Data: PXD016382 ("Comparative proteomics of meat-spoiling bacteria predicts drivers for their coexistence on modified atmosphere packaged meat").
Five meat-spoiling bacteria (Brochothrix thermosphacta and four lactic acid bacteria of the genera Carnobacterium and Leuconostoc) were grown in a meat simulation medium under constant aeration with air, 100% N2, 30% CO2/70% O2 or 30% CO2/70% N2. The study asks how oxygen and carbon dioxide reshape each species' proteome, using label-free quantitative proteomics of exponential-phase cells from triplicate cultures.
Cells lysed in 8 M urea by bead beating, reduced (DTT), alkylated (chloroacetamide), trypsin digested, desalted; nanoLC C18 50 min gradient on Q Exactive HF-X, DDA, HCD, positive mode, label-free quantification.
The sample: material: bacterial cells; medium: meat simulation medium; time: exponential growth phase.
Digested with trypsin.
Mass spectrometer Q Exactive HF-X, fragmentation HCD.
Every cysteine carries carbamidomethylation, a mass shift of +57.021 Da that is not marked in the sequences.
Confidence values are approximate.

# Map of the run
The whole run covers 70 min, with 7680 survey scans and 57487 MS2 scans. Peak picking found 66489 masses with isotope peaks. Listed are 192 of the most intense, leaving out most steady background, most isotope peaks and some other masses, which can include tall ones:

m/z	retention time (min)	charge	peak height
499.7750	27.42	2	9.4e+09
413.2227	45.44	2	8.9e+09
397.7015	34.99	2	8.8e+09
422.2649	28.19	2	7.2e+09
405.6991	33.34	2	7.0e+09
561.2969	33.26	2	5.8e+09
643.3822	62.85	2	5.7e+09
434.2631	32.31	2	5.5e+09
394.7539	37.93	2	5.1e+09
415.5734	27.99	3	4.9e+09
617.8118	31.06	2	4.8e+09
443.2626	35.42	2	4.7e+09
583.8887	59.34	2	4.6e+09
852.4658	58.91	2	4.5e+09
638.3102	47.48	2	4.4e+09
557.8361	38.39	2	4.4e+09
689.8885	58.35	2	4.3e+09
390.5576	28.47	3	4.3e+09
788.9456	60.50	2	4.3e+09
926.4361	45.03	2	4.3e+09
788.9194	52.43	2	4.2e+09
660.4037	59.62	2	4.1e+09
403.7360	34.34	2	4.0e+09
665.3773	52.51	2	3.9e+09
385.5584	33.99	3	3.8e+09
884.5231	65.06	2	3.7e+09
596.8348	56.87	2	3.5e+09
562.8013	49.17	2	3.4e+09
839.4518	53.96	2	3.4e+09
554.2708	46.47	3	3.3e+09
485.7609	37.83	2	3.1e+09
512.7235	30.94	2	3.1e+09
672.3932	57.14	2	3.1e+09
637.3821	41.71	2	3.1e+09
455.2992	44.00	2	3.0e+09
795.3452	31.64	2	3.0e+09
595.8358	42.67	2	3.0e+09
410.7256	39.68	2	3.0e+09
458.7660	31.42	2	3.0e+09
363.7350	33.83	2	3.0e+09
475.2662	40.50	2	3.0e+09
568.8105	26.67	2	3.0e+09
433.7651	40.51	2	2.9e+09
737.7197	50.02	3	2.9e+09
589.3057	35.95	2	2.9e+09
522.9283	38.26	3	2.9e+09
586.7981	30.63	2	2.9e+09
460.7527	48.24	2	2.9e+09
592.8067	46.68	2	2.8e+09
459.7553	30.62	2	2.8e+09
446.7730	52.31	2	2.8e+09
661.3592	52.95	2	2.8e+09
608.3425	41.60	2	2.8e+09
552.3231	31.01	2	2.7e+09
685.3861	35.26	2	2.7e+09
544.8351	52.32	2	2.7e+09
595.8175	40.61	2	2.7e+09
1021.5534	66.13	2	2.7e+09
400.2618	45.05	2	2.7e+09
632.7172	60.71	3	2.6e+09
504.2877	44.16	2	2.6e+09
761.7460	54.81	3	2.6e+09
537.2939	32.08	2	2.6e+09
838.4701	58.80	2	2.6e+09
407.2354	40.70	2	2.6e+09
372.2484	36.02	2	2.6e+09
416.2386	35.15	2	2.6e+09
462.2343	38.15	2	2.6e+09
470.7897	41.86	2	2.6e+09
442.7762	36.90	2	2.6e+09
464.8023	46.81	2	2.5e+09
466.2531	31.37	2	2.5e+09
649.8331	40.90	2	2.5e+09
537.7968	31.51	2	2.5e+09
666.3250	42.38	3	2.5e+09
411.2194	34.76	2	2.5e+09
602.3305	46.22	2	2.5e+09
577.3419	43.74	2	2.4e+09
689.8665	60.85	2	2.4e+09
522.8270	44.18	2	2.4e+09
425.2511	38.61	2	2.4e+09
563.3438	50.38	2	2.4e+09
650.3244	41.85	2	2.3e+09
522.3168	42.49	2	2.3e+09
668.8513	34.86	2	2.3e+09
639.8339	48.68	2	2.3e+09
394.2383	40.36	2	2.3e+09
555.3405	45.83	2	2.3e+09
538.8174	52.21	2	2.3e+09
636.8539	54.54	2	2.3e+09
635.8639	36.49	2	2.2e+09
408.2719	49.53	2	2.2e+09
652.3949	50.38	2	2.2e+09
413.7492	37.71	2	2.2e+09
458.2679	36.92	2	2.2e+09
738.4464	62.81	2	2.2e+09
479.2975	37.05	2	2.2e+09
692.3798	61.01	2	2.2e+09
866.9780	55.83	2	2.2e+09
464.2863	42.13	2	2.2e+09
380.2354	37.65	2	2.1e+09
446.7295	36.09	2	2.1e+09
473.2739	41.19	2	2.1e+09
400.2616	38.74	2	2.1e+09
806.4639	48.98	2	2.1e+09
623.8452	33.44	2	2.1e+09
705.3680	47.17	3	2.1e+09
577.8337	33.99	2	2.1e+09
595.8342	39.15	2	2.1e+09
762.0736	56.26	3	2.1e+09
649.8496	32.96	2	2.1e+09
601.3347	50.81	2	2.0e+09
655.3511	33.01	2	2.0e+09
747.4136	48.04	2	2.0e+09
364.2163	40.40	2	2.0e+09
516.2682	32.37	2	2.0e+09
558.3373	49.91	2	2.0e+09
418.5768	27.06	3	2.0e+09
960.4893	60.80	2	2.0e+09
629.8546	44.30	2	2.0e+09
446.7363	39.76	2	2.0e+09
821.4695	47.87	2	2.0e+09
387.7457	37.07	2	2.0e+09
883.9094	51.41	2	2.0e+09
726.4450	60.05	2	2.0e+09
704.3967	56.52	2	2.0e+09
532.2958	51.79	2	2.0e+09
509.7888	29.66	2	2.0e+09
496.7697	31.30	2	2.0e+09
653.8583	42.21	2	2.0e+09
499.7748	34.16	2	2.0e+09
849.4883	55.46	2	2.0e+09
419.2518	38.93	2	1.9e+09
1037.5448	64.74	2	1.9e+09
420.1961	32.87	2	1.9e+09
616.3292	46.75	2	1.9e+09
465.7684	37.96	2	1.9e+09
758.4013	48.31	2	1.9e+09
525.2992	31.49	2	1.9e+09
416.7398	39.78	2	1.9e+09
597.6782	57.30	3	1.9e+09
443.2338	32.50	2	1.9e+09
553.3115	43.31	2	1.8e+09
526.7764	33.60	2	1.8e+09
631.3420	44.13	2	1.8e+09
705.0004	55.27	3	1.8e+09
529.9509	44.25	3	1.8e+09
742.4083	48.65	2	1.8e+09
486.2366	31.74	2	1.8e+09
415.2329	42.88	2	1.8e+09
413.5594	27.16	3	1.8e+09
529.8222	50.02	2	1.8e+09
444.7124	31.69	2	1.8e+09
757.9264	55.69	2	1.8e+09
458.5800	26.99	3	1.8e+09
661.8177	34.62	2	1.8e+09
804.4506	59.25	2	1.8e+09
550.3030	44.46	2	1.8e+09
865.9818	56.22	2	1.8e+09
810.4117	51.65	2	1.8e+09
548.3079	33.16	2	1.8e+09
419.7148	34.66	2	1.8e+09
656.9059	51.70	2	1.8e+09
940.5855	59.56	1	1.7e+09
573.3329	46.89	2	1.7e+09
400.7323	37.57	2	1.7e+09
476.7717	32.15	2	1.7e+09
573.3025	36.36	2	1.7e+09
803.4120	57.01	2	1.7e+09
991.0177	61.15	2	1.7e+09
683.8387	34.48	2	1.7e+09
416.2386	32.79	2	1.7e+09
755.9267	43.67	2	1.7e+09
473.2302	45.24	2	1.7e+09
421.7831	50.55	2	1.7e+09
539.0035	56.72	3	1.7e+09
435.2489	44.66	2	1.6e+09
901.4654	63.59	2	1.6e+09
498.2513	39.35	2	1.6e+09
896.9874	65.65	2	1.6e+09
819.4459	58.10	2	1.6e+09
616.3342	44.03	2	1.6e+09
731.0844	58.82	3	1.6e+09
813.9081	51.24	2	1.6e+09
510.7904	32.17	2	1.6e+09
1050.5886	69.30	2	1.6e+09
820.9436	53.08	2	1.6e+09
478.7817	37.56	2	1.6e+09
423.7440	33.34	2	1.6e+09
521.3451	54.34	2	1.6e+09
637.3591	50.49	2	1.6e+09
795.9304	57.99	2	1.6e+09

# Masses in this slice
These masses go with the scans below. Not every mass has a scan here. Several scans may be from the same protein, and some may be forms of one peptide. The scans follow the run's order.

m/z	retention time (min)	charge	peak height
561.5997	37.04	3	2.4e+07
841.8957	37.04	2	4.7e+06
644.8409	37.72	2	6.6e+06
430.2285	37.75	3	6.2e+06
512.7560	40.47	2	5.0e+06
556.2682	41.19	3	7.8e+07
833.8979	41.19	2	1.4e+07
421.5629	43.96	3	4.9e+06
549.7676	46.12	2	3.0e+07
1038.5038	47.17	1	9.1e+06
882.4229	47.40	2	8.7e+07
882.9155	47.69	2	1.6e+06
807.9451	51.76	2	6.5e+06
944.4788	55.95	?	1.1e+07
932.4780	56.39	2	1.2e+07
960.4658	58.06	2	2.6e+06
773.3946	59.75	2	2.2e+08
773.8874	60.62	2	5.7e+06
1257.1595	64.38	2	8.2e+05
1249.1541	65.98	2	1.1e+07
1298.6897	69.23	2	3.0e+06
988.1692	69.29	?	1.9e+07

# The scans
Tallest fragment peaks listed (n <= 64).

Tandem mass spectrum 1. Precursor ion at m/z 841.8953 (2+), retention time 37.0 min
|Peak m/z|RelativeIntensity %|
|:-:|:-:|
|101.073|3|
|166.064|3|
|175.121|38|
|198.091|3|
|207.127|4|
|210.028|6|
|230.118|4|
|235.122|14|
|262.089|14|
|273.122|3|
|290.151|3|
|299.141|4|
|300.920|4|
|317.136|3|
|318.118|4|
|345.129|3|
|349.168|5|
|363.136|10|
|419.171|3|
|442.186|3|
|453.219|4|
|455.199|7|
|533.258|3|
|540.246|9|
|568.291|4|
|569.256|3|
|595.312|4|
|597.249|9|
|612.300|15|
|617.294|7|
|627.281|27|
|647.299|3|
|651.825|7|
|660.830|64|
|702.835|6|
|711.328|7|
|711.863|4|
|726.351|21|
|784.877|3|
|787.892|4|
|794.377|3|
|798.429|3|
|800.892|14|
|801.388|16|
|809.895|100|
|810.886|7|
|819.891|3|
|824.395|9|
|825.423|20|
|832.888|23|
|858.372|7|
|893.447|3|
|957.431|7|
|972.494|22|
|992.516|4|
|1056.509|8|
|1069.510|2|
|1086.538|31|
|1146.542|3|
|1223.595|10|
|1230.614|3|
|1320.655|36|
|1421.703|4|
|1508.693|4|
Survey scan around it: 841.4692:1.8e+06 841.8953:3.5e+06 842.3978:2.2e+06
Annotated peaks: 175.12 [y1 +R]; 290.15 [y2 +D]; 453.22 [y3 +Y]; 540.25 [y4 +S]; 627.28 [y5 +S]; 726.35 [y6 +V]; 825.42 [y7 +V]; 972.49 [y8 +F]; 1086.54 [y9 +N]; 1223.60 [y10 +H]; 612.30 [y10^2+]; 1320.66 [y11 +P]; 660.83 [y11^2+]; 1421.70 [y12 +T]; 784.88 [y13^2+ +M[Oxidation]]; 262.09 [b3 +GGM[Oxidation]]; 363.14 [b4 +T]; 597.25 [b6 +PH]; 858.37 [b8 +NF]; 957.43 [b9 +V]; 1056.51 [b10 +V]; 273.12 [y2-NH3]; 1069.51 [y9-NH3]; 651.83 [y11-H2O^2+]; 702.84 [y12-NH3^2+]; 198.09 [b3-CH4SO]; 299.14 [b4-CH4SO]; 345.13 [b4-H2O]; 442.19 [b5-H2O]; 533.26 [b6-CH4SO]; 647.30 [b7-CH4SO]; 569.26 [a6]; 809.90 [precursor-CH4SO^2+]; 832.89 [precursor-H2O^2+]; 207.13 [int(PH-CO)]; 235.12 [int(PH)]; 349.17 [int(PHN)]
ID: GGM[Oxidation]TPHNFVVSSYDR
Reliability: very high, 99%
Lower-ranked matches: none

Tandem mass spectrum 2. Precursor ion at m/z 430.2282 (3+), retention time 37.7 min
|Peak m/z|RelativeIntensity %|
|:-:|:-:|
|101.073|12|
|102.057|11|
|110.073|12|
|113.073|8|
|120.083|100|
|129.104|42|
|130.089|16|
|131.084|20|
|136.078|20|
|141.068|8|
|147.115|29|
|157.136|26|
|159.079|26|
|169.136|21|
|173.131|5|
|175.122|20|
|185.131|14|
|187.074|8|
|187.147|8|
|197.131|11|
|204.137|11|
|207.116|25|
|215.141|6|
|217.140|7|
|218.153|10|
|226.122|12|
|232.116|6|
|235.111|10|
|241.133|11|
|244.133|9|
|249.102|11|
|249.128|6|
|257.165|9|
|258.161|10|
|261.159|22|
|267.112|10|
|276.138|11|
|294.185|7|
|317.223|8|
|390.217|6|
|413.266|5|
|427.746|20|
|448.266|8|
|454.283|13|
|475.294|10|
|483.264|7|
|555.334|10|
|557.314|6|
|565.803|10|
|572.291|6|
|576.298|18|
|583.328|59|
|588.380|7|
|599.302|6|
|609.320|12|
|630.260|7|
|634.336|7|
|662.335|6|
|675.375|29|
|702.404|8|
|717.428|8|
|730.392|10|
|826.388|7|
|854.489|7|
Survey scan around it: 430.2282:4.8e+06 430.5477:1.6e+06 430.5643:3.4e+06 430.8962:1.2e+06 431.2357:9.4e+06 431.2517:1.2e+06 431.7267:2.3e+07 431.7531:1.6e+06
Annotated peaks: 147.12 [y1 +K]; 261.16 [y2 +N]; 131.08 [y2^2+]; 475.29 [y4 +TI]; 588.38 [y5 +I]; 717.43 [y6 +E]; 854.49 [y7 +H]; 427.75 [y7^2+]; 565.80 [y9^2+ +FE]; 609.32 [y10^2+ +S]; 159.08 [b2 +AS]; 129.10 [y1-H2O]; 130.09 [y1-NH3]; 244.13 [y2-NH3]; 483.26 [y8-H2O^2+]; 141.07 [b2-H2O]; 102.06 [imm. E]; 110.07 [imm. H]; 120.08 [imm. F]
ID: ASFEHEITINK
Reliability: very high, 99%
Lower-ranked matches: none

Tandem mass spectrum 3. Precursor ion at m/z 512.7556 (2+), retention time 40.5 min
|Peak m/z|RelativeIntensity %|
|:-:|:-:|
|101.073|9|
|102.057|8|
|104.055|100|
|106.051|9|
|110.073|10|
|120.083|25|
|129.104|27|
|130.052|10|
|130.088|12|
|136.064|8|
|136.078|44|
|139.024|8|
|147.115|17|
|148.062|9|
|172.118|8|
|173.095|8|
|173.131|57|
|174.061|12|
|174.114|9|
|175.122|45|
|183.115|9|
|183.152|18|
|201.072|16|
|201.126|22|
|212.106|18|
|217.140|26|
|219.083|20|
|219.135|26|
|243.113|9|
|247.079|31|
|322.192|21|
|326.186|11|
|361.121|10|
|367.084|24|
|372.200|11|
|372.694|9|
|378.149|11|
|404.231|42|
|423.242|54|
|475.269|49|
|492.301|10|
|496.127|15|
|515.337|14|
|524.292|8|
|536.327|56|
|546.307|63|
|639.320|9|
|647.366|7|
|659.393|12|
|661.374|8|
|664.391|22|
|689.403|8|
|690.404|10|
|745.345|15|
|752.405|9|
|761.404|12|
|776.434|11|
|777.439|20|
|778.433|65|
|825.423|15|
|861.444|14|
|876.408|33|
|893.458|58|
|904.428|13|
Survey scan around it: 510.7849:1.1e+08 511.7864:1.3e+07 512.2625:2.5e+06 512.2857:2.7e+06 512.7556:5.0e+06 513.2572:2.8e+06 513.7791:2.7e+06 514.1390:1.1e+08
Annotated peaks: 175.12 [y1 +R]; 322.19 [y2 +F]; 423.24 [y3 +T]; 536.33 [y4 +L]; 664.39 [y5 +Q]; 778.43 [y6 +N]; 893.46 [y7 +D]; 247.08 [b2 +MD]; 361.12 [b3 +N]; 647.37 [y5-NH3]; 761.40 [y6-NH3]; 219.08 [a2]; 101.07 [imm. Q]; 104.06 [imm. M]; 120.08 [imm. F]
ID: MDNQLTFR
Reliability: very high, 99%
Lower-ranked matches: none

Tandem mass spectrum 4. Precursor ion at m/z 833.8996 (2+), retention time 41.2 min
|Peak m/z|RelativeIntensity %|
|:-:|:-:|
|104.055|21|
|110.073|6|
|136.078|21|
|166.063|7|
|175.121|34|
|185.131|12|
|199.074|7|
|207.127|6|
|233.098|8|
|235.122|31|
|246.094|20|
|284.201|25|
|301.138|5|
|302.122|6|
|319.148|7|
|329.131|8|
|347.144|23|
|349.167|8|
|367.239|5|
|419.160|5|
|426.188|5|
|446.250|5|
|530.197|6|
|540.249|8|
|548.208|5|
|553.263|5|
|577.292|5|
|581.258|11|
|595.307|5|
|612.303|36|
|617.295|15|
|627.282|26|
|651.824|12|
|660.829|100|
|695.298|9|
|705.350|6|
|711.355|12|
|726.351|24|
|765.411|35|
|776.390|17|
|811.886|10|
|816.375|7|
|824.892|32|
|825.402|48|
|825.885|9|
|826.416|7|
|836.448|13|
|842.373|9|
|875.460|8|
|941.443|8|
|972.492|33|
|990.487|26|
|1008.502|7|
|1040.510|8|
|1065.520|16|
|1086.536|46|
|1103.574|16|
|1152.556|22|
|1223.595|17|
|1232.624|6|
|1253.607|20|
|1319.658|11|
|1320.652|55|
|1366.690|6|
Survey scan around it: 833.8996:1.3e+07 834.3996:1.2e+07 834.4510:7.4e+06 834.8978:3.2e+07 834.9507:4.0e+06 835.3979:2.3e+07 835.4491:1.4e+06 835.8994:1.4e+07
Relative to scan 1, this peptide measures about 15.99 Da lighter. Shared peaks include that scan's y5, y6, y8, y9, y10, y10^2+, y11 and y11^2+. Moved by the same mass: that scan's b3 to 246.09, b4 to 347.14, b6 to 581.26, b8 to 842.37, b9 to 941.44.
Annotated peaks: 175.12 [y1 +R]; 540.25 [y4 +SYD]; 627.28 [y5 +S]; 726.35 [y6 +V]; 972.49 [y8 +FV]; 1086.54 [y9 +N]; 1223.60 [y10 +H]; 612.30 [y10^2+]; 1320.65 [y11 +P]; 660.83 [y11^2+]; 711.36 [y12^2+ +T]; 246.09 [b3 +GGM]; 347.14 [b4 +T]; 581.26 [b6 +PH]; 695.30 [b7 +N]; 842.37 [b8 +F]; 941.44 [b9 +V]; 1040.51 [b10 +V]; 651.82 [y11-H2O^2+]; 329.13 [b4-H2O]; 426.19 [b5-H2O]; 319.15 [a4]; 553.26 [a6]; 824.89 [precursor-H2O^2+]; 207.13 [int(PH-CO)]; 233.10 [int(MT)]; 235.12 [int(PH)]; 349.17 [int(PHN)]; 595.31 [int(PHNFV)]; 104.06 [imm. M]; 110.07 [imm. H]; 136.08 [imm. Y]
ID: GGMTPHNFVVSSYDR
Reliability: very high, 99%
Lower-ranked matches: none

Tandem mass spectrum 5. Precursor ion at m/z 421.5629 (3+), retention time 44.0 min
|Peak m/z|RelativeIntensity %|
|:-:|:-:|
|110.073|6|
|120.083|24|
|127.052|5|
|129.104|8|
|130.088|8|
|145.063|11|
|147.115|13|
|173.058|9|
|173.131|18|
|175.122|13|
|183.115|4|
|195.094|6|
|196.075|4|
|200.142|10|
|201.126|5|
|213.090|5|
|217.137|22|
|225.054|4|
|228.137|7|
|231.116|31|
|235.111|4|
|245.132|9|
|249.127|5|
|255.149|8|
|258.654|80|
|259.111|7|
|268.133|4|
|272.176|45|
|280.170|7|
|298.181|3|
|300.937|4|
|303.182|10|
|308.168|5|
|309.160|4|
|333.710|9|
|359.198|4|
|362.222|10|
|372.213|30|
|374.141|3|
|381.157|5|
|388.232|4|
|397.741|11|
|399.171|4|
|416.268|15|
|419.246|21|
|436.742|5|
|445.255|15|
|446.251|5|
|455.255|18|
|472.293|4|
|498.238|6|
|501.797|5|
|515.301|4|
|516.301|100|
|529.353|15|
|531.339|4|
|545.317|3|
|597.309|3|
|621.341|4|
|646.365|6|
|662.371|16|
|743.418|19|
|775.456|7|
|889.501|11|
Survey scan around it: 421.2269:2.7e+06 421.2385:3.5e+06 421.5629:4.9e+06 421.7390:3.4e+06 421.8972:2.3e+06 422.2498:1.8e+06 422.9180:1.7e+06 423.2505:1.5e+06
Annotated peaks: 147.12 [y1 +K]; 359.20 [y3 +PD]; 515.30 [y4 +R]; 662.37 [y5 +F]; 775.46 [y6 +L]; 388.23 [y6^2+]; 889.50 [y7 +N]; 445.26 [y7^2+]; 501.80 [y8^2+ +I]; 545.32 [y9^2+ +S]; 173.06 [b2 +DG]; 129.10 [y1-H2O]; 130.09 [y1-NH3]; 436.74 [y7-NH3^2+]; 145.06 [a2]; 120.08 [imm. F]; 516.30 [y4 isotope]
ID: DGSINLFRPDK picked at isotope +1
Reliability: very high, 99%
Lower-ranked matches: none

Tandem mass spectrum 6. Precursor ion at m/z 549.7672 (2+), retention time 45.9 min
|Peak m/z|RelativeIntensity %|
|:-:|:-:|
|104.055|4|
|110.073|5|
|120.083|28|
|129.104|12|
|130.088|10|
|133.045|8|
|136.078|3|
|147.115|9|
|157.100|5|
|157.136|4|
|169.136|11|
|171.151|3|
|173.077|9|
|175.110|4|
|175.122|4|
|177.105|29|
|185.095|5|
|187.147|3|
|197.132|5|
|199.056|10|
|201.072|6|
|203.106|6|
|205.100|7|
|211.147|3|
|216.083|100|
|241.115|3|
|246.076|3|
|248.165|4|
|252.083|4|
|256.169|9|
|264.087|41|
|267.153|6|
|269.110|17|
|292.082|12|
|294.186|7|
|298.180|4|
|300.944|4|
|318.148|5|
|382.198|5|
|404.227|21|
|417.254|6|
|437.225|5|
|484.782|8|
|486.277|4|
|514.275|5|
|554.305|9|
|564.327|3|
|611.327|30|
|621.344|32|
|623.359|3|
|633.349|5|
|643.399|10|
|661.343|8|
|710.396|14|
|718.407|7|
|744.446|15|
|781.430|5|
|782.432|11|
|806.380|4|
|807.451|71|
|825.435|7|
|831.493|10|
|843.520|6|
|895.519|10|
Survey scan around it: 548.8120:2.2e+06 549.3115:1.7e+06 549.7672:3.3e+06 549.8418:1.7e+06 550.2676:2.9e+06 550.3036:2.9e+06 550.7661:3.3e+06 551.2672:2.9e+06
Annotated peaks: 147.12 [y1 +K]; 294.19 [y2 +F]; 554.31 [y4 +PY]; 611.33 [y5 +G]; 710.40 [y6 +V]; 807.45 [y7 +P]; 404.23 [y7^2+]; 292.08 [b2 +CM]; 129.10 [y1-H2O]; 130.09 [y1-NH3]; 133.05 [a1]; 264.09 [a2]; 318.15 [int(GPY)]; 514.28 [int(PVGPY)]; 661.34 [int(PVGPYF)]; 104.06 [imm. M]; 120.08 [imm. F]; 136.08 [imm. Y]
ID: CMPVGPYFK
Reliability: very high, 99%
Lower-ranked matches: none

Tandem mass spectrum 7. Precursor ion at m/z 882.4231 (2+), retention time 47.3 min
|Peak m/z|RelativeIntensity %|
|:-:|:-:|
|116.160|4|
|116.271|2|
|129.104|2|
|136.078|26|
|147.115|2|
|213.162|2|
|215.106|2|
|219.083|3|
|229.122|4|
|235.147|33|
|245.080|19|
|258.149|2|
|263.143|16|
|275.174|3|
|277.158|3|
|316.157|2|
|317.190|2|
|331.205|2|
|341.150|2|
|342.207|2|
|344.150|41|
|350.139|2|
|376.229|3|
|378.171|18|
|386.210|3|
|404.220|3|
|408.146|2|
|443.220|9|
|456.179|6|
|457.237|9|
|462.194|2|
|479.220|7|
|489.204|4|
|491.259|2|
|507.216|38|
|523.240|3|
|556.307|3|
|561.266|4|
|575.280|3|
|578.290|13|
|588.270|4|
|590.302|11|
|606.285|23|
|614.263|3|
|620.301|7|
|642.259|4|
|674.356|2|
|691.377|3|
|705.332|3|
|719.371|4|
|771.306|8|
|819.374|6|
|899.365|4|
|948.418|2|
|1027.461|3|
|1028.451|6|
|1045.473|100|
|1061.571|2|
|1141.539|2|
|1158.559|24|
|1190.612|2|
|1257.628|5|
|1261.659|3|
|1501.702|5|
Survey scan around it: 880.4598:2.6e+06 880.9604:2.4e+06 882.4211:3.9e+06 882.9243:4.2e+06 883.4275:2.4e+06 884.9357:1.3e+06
Annotated peaks: 147.12 [y1 +K]; 275.17 [y2 +Q]; 404.22 [y3 +E]; 590.30 [y4 +W]; 705.33 [y5 +D]; 819.37 [y6 +N]; 948.42 [y7 +E]; 1045.47 [y8 +P]; 523.24 [y8^2+]; 1158.56 [y9 +I]; 1257.63 [y10 +V]; 1501.70 [y12 +DE]; 263.14 [b2 +YV]; 378.17 [b3 +D]; 507.22 [b4 +E]; 606.29 [b5 +V]; 719.37 [b6 +I]; 129.10 [y1-H2O]; 258.15 [y2-NH3]; 386.21 [y3-H2O]; 1027.46 [y8-H2O]; 1028.45 [y8-NH3]; 1141.54 [y9-NH3]; 489.20 [b4-H2O]; 588.27 [b5-H2O]; 235.15 [a2]; 479.22 [a4]; 578.29 [a5]; 691.38 [a6]; 213.16 [int(VI)]; 215.11 [int(VD)]; 229.12 [int(EV)]; 245.08 [int(DE)]; 341.15 [int(PEN)]; 342.21 [int(EVI)]; 344.15 [int(VDE)]; 443.22 [int(VDEV)]; 456.18 [int(PEND)]; 457.24 [int(DEVI)]; 642.26 [int(PENDW)]; 771.31 [int(PENDWE)]; 136.08 [imm. Y]
ID: YVDEVIPENDWEQK
Reliability: very high, 99%
Lower-ranked matches: none

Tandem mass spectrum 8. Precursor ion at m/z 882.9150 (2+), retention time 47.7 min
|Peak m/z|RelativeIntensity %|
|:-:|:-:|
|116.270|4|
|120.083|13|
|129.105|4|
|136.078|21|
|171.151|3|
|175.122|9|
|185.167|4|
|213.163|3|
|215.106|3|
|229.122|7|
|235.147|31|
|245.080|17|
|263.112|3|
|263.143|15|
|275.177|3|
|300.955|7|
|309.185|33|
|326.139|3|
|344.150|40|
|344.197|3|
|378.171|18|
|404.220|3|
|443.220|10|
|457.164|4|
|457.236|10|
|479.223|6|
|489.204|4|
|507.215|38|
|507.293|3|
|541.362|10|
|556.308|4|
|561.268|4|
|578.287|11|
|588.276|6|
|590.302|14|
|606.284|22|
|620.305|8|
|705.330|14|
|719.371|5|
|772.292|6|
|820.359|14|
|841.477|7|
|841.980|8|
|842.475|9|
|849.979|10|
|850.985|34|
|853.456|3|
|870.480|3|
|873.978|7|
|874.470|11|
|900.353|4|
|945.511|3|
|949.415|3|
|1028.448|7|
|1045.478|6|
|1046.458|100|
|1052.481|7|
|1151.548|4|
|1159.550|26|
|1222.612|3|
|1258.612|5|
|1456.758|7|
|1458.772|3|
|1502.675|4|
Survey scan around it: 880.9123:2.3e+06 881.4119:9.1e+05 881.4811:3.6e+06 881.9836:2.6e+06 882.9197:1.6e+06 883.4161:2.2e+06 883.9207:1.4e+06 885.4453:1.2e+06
Relative to scan 7, the neutral mass is about 0.98 Da heavier. Recurring here: scan 7's b3, b4, b5, b6, y2, y3, y4 and y5. Shifted by that mass: scan 7's y6 to 820.36, y8 to 1046.46, y9 to 1159.55, y10 to 1258.61, y12 to 1502.68.
Annotated peaks: 275.18 [y2 +QK]; 404.22 [y3 +E]; 590.30 [y4 +W]; 705.33 [y5 +D]; 820.36 [y6 +N[Deamidated]]; 1046.46 [y8 +PE]; 1159.55 [y9 +I]; 1258.61 [y10 +V]; 1502.68 [y12 +DE]; 263.14 [b2 +YV]; 378.17 [b3 +D]; 507.22 [b4 +E]; 606.28 [b5 +V]; 719.37 [b6 +I]; 129.11 [y1-H2O]; 1028.45 [y8-H2O]; 489.20 [b4-H2O]; 588.28 [b5-H2O]; 235.15 [a2]; 479.22 [a4]; 578.29 [a5]; 185.17 [int(VI-CO)]; 213.16 [int(VI)]; 215.11 [int(VD)]; 229.12 [int(EV)]; 245.08 [int(DE)]; 326.14 [int(VDE-H2O)]; 344.15 [int(VDE)]; 443.22 [int(VDEV)]; 457.16 [int(PEN[Deamidated]D)]; 457.24 [int(DEVI)]; 772.29 [int(PEN[Deamidated]DWE)]; 136.08 [imm. Y]
ID: YVDEVIPEN[Deamidated]DWEQK
Reliability: very high, 99%
Lower-ranked matches: none

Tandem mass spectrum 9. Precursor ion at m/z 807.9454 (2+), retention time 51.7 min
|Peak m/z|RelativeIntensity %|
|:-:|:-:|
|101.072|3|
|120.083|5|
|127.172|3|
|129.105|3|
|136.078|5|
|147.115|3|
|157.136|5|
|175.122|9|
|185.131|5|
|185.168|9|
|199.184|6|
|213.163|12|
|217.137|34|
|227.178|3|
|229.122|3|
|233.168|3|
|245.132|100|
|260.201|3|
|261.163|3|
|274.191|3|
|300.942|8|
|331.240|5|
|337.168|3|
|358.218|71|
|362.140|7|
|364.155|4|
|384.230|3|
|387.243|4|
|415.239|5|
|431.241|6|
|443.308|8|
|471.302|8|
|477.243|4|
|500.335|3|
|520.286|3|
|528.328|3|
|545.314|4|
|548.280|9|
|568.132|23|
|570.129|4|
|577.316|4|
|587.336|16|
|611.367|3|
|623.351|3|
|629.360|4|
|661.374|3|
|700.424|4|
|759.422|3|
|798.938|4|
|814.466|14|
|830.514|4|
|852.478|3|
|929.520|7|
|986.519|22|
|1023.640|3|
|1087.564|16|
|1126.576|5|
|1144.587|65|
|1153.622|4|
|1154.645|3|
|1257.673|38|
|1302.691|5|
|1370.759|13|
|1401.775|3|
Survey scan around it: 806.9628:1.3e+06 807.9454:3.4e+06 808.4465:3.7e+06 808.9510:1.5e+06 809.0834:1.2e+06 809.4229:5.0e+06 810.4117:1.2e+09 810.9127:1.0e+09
Annotated peaks: 175.12 [y1 +R]; 431.24 [y4 +NAA]; 587.34 [y6 +GV]; 700.42 [y7 +I]; 814.47 [y8 +N]; 986.52 [y10 +GD]; 1087.56 [y11 +T]; 1144.59 [y12 +G]; 1257.67 [y13 +I]; 1370.76 [y14 +I]; 759.42 [y15^2+ +F]; 245.13 [b2 +PF]; 358.22 [b3 +I]; 471.30 [b4 +I]; 528.33 [b5 +G]; 1126.58 [y12-H2O]; 611.37 [b6-H2O]; 217.14 [a2]; 443.31 [a4]; 798.94 [precursor-H2O^2+]; 199.18 [int(II-CO)]; 227.18 [int(II)]; 233.17 [int(FI-CO)]; 261.16 [int(FI)]; 384.23 [int(NIGV)]; 120.08 [imm. F]
ID: PFIIGTGDNIGVNAAR
Reliability: very high, 99%
Lower-ranked matches: none

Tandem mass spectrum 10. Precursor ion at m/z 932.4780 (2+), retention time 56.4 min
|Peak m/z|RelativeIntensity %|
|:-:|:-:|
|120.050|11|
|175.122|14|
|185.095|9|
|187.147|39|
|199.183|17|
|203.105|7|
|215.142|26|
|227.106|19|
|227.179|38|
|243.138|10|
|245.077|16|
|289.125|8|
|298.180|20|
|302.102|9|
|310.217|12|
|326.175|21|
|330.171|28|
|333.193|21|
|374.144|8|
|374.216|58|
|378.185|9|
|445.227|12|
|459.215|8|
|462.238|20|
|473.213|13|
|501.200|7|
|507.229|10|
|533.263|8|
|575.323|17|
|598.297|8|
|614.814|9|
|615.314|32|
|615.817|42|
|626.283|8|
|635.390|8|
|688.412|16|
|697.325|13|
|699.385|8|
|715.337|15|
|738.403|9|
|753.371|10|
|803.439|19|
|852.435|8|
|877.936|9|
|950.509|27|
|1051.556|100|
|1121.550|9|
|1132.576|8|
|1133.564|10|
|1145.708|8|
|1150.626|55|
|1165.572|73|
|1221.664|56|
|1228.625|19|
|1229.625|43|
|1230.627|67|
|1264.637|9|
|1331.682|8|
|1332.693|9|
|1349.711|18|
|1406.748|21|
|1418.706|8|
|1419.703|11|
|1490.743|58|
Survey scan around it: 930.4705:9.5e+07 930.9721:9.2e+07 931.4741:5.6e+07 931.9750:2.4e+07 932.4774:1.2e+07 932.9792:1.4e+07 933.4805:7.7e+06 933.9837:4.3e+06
Annotated peaks: 378.19 [y3 +ACK]; 507.23 [y4 +E]; 753.37 [y6 +FV]; 852.44 [y7 +V]; 1165.57 [y10 +PTD]; 1264.64 [y11 +V]; 1490.74 [y13 +PE]; 227.18 [b2 +LL]; 374.22 [b3 +M[Oxidation]]; 699.39 [b6 +PEV]; 310.22 [b3-CH4SO]; 635.39 [b6-CH4SO]; 199.18 [a2]; 298.18 [int(VPT)]; 326.18 [int(PEV)]; 374.14 [int(M[Oxidation]PE)]; 473.21 [int(M[Oxidation]PEV)]
ID: LLM[Oxidation]PEVPTDVFVEACK
Reliability: very high, 99%
Lower-ranked matches: none

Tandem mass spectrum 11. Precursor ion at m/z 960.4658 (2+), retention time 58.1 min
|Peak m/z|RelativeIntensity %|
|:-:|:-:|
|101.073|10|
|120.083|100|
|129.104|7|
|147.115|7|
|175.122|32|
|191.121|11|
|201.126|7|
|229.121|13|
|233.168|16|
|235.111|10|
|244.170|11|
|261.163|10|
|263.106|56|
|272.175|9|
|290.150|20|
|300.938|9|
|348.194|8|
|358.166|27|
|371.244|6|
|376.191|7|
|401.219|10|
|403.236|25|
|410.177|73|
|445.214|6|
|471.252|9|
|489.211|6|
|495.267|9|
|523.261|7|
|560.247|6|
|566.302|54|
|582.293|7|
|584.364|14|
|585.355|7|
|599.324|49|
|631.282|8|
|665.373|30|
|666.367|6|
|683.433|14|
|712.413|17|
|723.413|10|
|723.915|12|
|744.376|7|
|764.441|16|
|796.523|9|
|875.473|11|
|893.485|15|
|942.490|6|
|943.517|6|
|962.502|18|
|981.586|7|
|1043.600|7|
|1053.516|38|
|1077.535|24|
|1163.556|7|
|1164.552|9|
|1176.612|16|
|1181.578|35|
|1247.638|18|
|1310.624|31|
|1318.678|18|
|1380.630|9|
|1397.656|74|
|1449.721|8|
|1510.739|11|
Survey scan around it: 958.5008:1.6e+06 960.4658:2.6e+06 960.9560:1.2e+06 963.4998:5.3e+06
Annotated peaks: 175.12 [y1 +R]; 290.15 [y2 +D]; 403.24 [y3 +L]; 566.30 [y4 +Y]; 665.37 [y5 +V]; 764.44 [y6 +V]; 893.49 [y7 +E]; 1053.52 [y8 +C]; 1181.58 [y9 +Q]; 1310.62 [y10 +E]; 1397.66 [y11 +S]; 1510.74 [y12 +L]; 263.11 [b2 +FD]; 410.18 [b3 +F]; 523.26 [b4 +L]; 875.47 [y7-H2O]; 1164.55 [y9-NH3]; 582.29 [y9-H2O^2+]; 1380.63 [y11-NH3]; 235.11 [a2]; 495.27 [a4]; 201.13 [int(LS)]; 229.12 [int(EV)]; 233.17 [int(FL-CO)]; 261.16 [int(FL)]; 348.19 [int(FLS)]; 376.19 [int(DFL)]; 101.07 [imm. Q]; 120.08 [imm. F]
ID: FDFLSEQCEVVYLDR
Reliability: high, 90%
Lower-ranked matches: none

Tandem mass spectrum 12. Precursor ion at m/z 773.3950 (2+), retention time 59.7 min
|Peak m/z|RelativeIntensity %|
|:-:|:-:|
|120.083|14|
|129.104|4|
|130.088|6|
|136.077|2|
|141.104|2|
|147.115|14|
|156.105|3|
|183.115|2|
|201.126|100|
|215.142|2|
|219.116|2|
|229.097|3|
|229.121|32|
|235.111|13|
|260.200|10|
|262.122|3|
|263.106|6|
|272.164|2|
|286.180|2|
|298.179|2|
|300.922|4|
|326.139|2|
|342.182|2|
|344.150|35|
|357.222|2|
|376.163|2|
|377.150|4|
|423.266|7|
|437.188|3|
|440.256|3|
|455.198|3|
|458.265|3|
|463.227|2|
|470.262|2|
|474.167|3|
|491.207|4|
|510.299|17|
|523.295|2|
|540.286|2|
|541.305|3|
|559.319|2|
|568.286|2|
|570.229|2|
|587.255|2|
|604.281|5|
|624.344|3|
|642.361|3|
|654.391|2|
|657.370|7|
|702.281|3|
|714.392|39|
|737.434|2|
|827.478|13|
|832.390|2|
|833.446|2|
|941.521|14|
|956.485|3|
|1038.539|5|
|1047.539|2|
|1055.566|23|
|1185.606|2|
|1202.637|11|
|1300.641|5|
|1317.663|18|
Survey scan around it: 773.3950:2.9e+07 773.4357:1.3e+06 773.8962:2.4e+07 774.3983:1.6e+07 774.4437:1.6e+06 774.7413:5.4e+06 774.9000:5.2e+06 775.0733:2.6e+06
Annotated peaks: 147.12 [y1 +K]; 260.20 [y2 +I]; 423.27 [y3 +Y]; 510.30 [y4 +S]; 657.37 [y5 +F]; 714.39 [y6 +G]; 827.48 [y7 +L]; 941.52 [y8 +N]; 1055.57 [y9 +N]; 1202.64 [y10 +F]; 1317.66 [y11 +D]; 229.12 [b2 +DI]; 344.15 [b3 +D]; 832.39 [b7]; 129.10 [y1-H2O]; 130.09 [y1-NH3]; 1038.54 [y9-NH3]; 1185.61 [y10-NH3]; 1300.64 [y11-NH3]; 326.14 [b3-H2O]; 587.26 [b5-H2O]; 702.28 [b6-NH3]; 201.13 [a2]; 229.10 [int(NN)]; 235.11 [int(FS)]; 262.12 [int(FN)]; 263.11 [int(DF)]; 342.18 [int(NNL)]; 377.15 [int(DFN)]; 455.20 [int(GFSY)]; 120.08 [imm. F]; 136.08 [imm. Y]
ID: DIDFNNLGFSYIK
Reliability: very high, 99%
Lower-ranked matches: none

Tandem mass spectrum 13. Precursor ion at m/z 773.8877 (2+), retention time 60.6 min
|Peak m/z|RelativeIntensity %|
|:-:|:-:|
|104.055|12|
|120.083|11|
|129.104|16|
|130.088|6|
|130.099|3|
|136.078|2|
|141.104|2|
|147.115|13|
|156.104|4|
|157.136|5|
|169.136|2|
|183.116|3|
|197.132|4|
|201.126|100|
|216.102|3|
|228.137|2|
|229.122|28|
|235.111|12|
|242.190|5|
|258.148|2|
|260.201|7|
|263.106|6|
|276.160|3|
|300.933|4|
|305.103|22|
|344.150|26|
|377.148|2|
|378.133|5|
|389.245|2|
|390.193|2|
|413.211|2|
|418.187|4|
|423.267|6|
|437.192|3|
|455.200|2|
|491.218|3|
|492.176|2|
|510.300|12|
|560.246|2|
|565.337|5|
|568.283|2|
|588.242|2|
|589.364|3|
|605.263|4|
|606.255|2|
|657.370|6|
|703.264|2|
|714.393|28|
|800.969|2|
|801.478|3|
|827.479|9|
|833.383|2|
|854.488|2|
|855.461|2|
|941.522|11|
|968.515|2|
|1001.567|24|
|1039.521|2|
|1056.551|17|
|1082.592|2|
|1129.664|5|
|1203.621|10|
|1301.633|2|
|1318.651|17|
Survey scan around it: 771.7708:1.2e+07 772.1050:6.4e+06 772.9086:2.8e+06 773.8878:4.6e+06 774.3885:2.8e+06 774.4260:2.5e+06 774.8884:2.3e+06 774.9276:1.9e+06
Compared with scan 12, this peptide measures about 0.99 Da heavier. The peaks in common include that scan's y1, y2, y3, y4, y5, y6, y7 and y8. Shifted by that mass: scan 12's b7 to 833.38, y9 to 1056.55, y10 to 1203.62, y11 to 1318.65.
Annotated peaks: 147.12 [y1 +K]; 260.20 [y2 +I]; 423.27 [y3 +Y]; 510.30 [y4 +S]; 657.37 [y5 +F]; 714.39 [y6 +G]; 827.48 [y7 +L]; 941.52 [y8 +N]; 1056.55 [y9 +N[Deamidated]]; 1203.62 [y10 +F]; 1318.65 [y11 +D]; 229.12 [b2 +DI]; 344.15 [b3 +D]; 491.22 [b4 +F]; 606.26 [b5 +N[Deamidated]]; 833.38 [b7 +NL]; 129.10 [y1-H2O]; 130.09 [y1-NH3]; 242.19 [y2-H2O]; 1039.52 [y9-NH3]; 1301.63 [y11-NH3]; 588.24 [b5-H2O]; 703.26 [b6-NH3]; 201.13 [a2]; 228.14 [int(NL)]; 235.11 [int(FS)]; 263.11 [int(DF)]; 377.15 [int(FN[Deamidated]N)]; 378.13 [int(DFN[Deamidated])]; 455.20 [int(GFSY)]; 120.08 [imm. F]; 136.08 [imm. Y]
ID: DIDFN[Deamidated]NLGFSYIK
Reliability: high, 95%
Lower-ranked matches: none

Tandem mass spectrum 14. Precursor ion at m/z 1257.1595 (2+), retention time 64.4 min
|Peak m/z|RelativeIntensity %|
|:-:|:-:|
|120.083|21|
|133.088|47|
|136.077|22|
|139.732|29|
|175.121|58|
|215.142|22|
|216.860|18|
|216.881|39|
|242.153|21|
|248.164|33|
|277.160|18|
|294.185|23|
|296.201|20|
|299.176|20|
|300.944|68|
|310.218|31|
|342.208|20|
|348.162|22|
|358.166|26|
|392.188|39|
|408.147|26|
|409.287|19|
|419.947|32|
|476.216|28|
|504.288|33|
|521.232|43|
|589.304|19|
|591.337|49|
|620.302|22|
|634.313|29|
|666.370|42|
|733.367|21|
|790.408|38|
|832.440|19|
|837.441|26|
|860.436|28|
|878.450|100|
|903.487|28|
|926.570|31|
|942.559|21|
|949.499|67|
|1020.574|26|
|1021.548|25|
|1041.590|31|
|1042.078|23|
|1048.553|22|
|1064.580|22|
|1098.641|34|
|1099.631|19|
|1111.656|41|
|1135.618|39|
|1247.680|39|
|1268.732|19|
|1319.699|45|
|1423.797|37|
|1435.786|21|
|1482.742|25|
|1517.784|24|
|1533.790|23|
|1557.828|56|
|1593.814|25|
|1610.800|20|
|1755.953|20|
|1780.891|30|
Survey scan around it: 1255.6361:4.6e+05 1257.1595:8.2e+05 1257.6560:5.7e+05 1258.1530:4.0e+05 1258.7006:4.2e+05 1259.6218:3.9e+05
Annotated peaks: 294.19 [y2 +FK]; 666.37 [y5 +GW[Oxidation]I]; 878.45 [y7 +PD]; 949.50 [y8 +A]; 1048.55 [y9 +V]; 1319.70 [y12 +GDV]; 1482.74 [y13 +Y]; 1610.80 [y14 +Q]; 1780.89 [y16 +GI]; 277.16 [b2 +LY]; 392.19 [b3 +D]; 521.23 [b4 +E]; 634.31 [b5 +L]; 733.37 [b6 +V]; 790.41 [b7 +G]; 903.49 [b8 +I]; 591.34 [y4-H2O]; 860.44 [y7-H2O]; 299.18 [int(GIQ)]; 342.21 [int(ELV)]; 358.17 [int(DEL)]; 408.15 [int(YDE)]; 120.08 [imm. F]; 136.08 [imm. Y]
ID: LYDELVGIQYGDVVAPDGW[Oxidation]IFK
Reliability: moderate, 70%
Lower-ranked matches: none

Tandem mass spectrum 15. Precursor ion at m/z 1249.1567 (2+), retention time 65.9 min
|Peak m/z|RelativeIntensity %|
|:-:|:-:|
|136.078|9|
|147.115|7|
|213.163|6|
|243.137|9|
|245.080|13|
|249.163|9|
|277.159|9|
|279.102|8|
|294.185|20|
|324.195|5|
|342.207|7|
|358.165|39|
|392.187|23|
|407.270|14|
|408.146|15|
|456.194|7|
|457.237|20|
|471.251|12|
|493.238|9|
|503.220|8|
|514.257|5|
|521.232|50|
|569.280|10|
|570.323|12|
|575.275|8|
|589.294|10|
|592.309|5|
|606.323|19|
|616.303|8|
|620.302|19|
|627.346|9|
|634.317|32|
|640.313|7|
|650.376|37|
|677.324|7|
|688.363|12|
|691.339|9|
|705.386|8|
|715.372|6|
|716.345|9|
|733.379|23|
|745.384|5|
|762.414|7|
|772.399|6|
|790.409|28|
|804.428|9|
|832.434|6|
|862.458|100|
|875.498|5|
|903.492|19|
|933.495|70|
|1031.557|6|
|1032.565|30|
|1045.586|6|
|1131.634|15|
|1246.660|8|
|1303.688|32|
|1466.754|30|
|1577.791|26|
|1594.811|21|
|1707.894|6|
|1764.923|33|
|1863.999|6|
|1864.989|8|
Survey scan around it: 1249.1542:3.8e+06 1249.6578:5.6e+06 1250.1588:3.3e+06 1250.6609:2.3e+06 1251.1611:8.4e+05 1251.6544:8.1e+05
Annotated peaks: 147.12 [y1 +K]; 294.19 [y2 +F]; 407.27 [y3 +I]; 650.38 [y5 +GW]; 862.46 [y7 +PD]; 933.50 [y8 +A]; 1032.57 [y9 +V]; 1131.63 [y10 +V]; 1246.66 [y11 +D]; 1303.69 [y12 +G]; 1466.75 [y13 +Y]; 1594.81 [y14 +Q]; 1707.89 [y15 +I]; 1764.92 [y16 +G]; 1864.00 [y17 +V]; 277.16 [b2 +LY]; 392.19 [b3 +D]; 521.23 [b4 +E]; 634.32 [b5 +L]; 790.41 [b7 +VG]; 903.49 [b8 +I]; 1031.56 [b9 +Q]; 1577.79 [y14-NH3]; 503.22 [b4-H2O]; 616.30 [b5-H2O]; 715.37 [b6-H2O]; 772.40 [b7-H2O]; 249.16 [a2]; 493.24 [a4]; 606.32 [a5]; 762.41 [a7]; 875.50 [a8]; 213.16 [int(LV)]; 243.14 [int(EL)]; 245.08 [int(DE)]; 279.10 [int(YD)]; 324.20 [int(ELV-H2O)]; 342.21 [int(ELV)]; 358.17 [int(DEL)]; 408.15 [int(YDE)]; 456.19 [int(PDGW)]; 457.24 [int(DELV)]; 569.28 [int(PDGWI)]; 136.08 [imm. Y]; 1864.99 [y17 isotope]
ID: LYDELVGIQYGDVVAPDGWIFK
Reliability: very high, 99%
Lower-ranked matches: none

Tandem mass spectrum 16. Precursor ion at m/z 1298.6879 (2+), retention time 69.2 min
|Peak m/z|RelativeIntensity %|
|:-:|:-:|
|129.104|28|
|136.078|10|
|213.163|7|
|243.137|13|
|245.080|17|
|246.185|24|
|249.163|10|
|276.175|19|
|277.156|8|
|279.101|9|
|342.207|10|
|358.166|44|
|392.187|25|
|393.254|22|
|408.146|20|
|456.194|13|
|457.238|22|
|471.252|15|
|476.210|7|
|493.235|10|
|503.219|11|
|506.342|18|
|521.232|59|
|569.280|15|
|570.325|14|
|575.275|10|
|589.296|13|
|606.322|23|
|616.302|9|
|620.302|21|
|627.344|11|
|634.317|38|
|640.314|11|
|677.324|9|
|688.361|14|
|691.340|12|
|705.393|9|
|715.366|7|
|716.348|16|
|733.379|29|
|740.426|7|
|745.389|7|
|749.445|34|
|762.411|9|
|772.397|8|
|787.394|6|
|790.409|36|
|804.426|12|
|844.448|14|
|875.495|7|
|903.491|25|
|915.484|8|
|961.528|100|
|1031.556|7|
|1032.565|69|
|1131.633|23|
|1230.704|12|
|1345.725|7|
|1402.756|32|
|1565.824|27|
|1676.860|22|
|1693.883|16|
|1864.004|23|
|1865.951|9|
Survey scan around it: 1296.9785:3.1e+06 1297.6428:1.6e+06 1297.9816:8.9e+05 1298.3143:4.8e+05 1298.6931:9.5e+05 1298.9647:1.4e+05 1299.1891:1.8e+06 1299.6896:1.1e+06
Against scan 15, the neutral mass is about 99.06 Da heavier. Recurring here: scan 15's b2, b3, b4, b5, b7, b8 and b9. Moved by the same mass: that scan's y1 to 246.19 (y2 here), y2 to 393.25 (y3 here), y3 to 506.34 (y4 here), y5 to 749.45 (y6 here), y7 to 961.53 (y8 here).
Annotated peaks: 246.19 [y2 +KV]; 393.25 [y3 +F]; 506.34 [y4 +I]; 749.45 [y6 +GW]; 961.53 [y8 +PD]; 1032.57 [y9 +A]; 1131.63 [y10 +V]; 1230.70 [y11 +V]; 1345.73 [y12 +D]; 1402.76 [y13 +G]; 1565.82 [y14 +Y]; 1693.88 [y15 +Q]; 1864.00 [y17 +GI]; 277.16 [b2 +LY]; 392.19 [b3 +D]; 521.23 [b4 +E]; 634.32 [b5 +L]; 790.41 [b7 +VG]; 903.49 [b8 +I]; 1031.56 [b9 +Q]; 1676.86 [y15-NH3]; 503.22 [b4-H2O]; 616.30 [b5-H2O]; 772.40 [b7-H2O]; 249.16 [a2]; 493.24 [a4]; 606.32 [a5]; 762.41 [a7]; 875.50 [a8]; 213.16 [int(LV)]; 243.14 [int(EL)]; 245.08 [int(DE)]; 276.18 [int(FK)]; 279.10 [int(YD)]; 342.21 [int(ELV)]; 358.17 [int(DEL)]; 408.15 [int(YDE)]; 456.19 [int(PDGW)]; 457.24 [int(DELV)]; 569.28 [int(PDGWI)]; 716.35 [int(PDGWIF)]; 136.08 [imm. Y]
ID: LYDELVGIQYGDVVAPDGWIFKV
Reliability: very high, 99%
Lower-ranked matches: none

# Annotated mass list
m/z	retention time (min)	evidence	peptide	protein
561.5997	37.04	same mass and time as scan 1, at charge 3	GGM[Oxidation]TPHNFVVSSYDR	ilvE
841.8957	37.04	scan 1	GGM[Oxidation]TPHNFVVSSYDR	ilvE
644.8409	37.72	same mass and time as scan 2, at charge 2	ASFEHEITINK	rimI
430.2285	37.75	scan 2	ASFEHEITINK	rimI
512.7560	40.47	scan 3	MDNQLTFR	rimI
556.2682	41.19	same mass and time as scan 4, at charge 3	GGMTPHNFVVSSYDR	ilvE
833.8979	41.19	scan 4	GGMTPHNFVVSSYDR	ilvE
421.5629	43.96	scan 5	DGSINLFRPDK picked at isotope +1	ilvE
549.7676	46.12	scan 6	CMPVGPYFK	ilvE
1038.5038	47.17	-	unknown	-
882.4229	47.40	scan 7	YVDEVIPENDWEQK	tagD
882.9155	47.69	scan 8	YVDEVIPEN[Deamidated]DWEQK	tagD
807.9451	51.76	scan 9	PFIIGTGDNIGVNAAR	ilvE
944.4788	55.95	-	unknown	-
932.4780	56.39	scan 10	LLM[Oxidation]PEVPTDVFVEACK	ilvE
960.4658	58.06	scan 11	FDFLSEQCEVVYLDR	tagD
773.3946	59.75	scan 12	DIDFNNLGFSYIK	ilvE
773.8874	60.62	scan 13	DIDFN[Deamidated]NLGFSYIK	ilvE
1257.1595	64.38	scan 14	LYDELVGIQYGDVVAPDGW[Oxidation]IFK (uncertain)	ilvE, if the peptide is right
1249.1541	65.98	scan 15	LYDELVGIQYGDVVAPDGWIFK	ilvE
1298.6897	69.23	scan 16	LYDELVGIQYGDVVAPDGWIFKV	ilvE
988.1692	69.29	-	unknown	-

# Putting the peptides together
- Scans 1, 4, 5, 6, 9, 10, 12, 13, 15 and 16: 8 peptides of Branched-chain-amino-acid aminotransferase (ilvE, A0A1D2K8Z0). These scans cover residues 5-17, 68-78, 90-105, 128-143, 151-174 and 317-339 of its 339 residues. Scan 14 may belong here too.
- Scans 2 and 3: 2 peptides of Ribosomal-protein-alanine N-acetyltransferase (rimI, A0A1D2JQZ4). These scans cover residues 1-8 and 33-43 of its 157 residues.
- Scans 7, 8 and 11: 2 peptides of Glycerol-3-phosphate cytidylyltransferase (tagD, A0A1D2L505). These scans cover residues 64-77 and 99-113 of its 128 residues.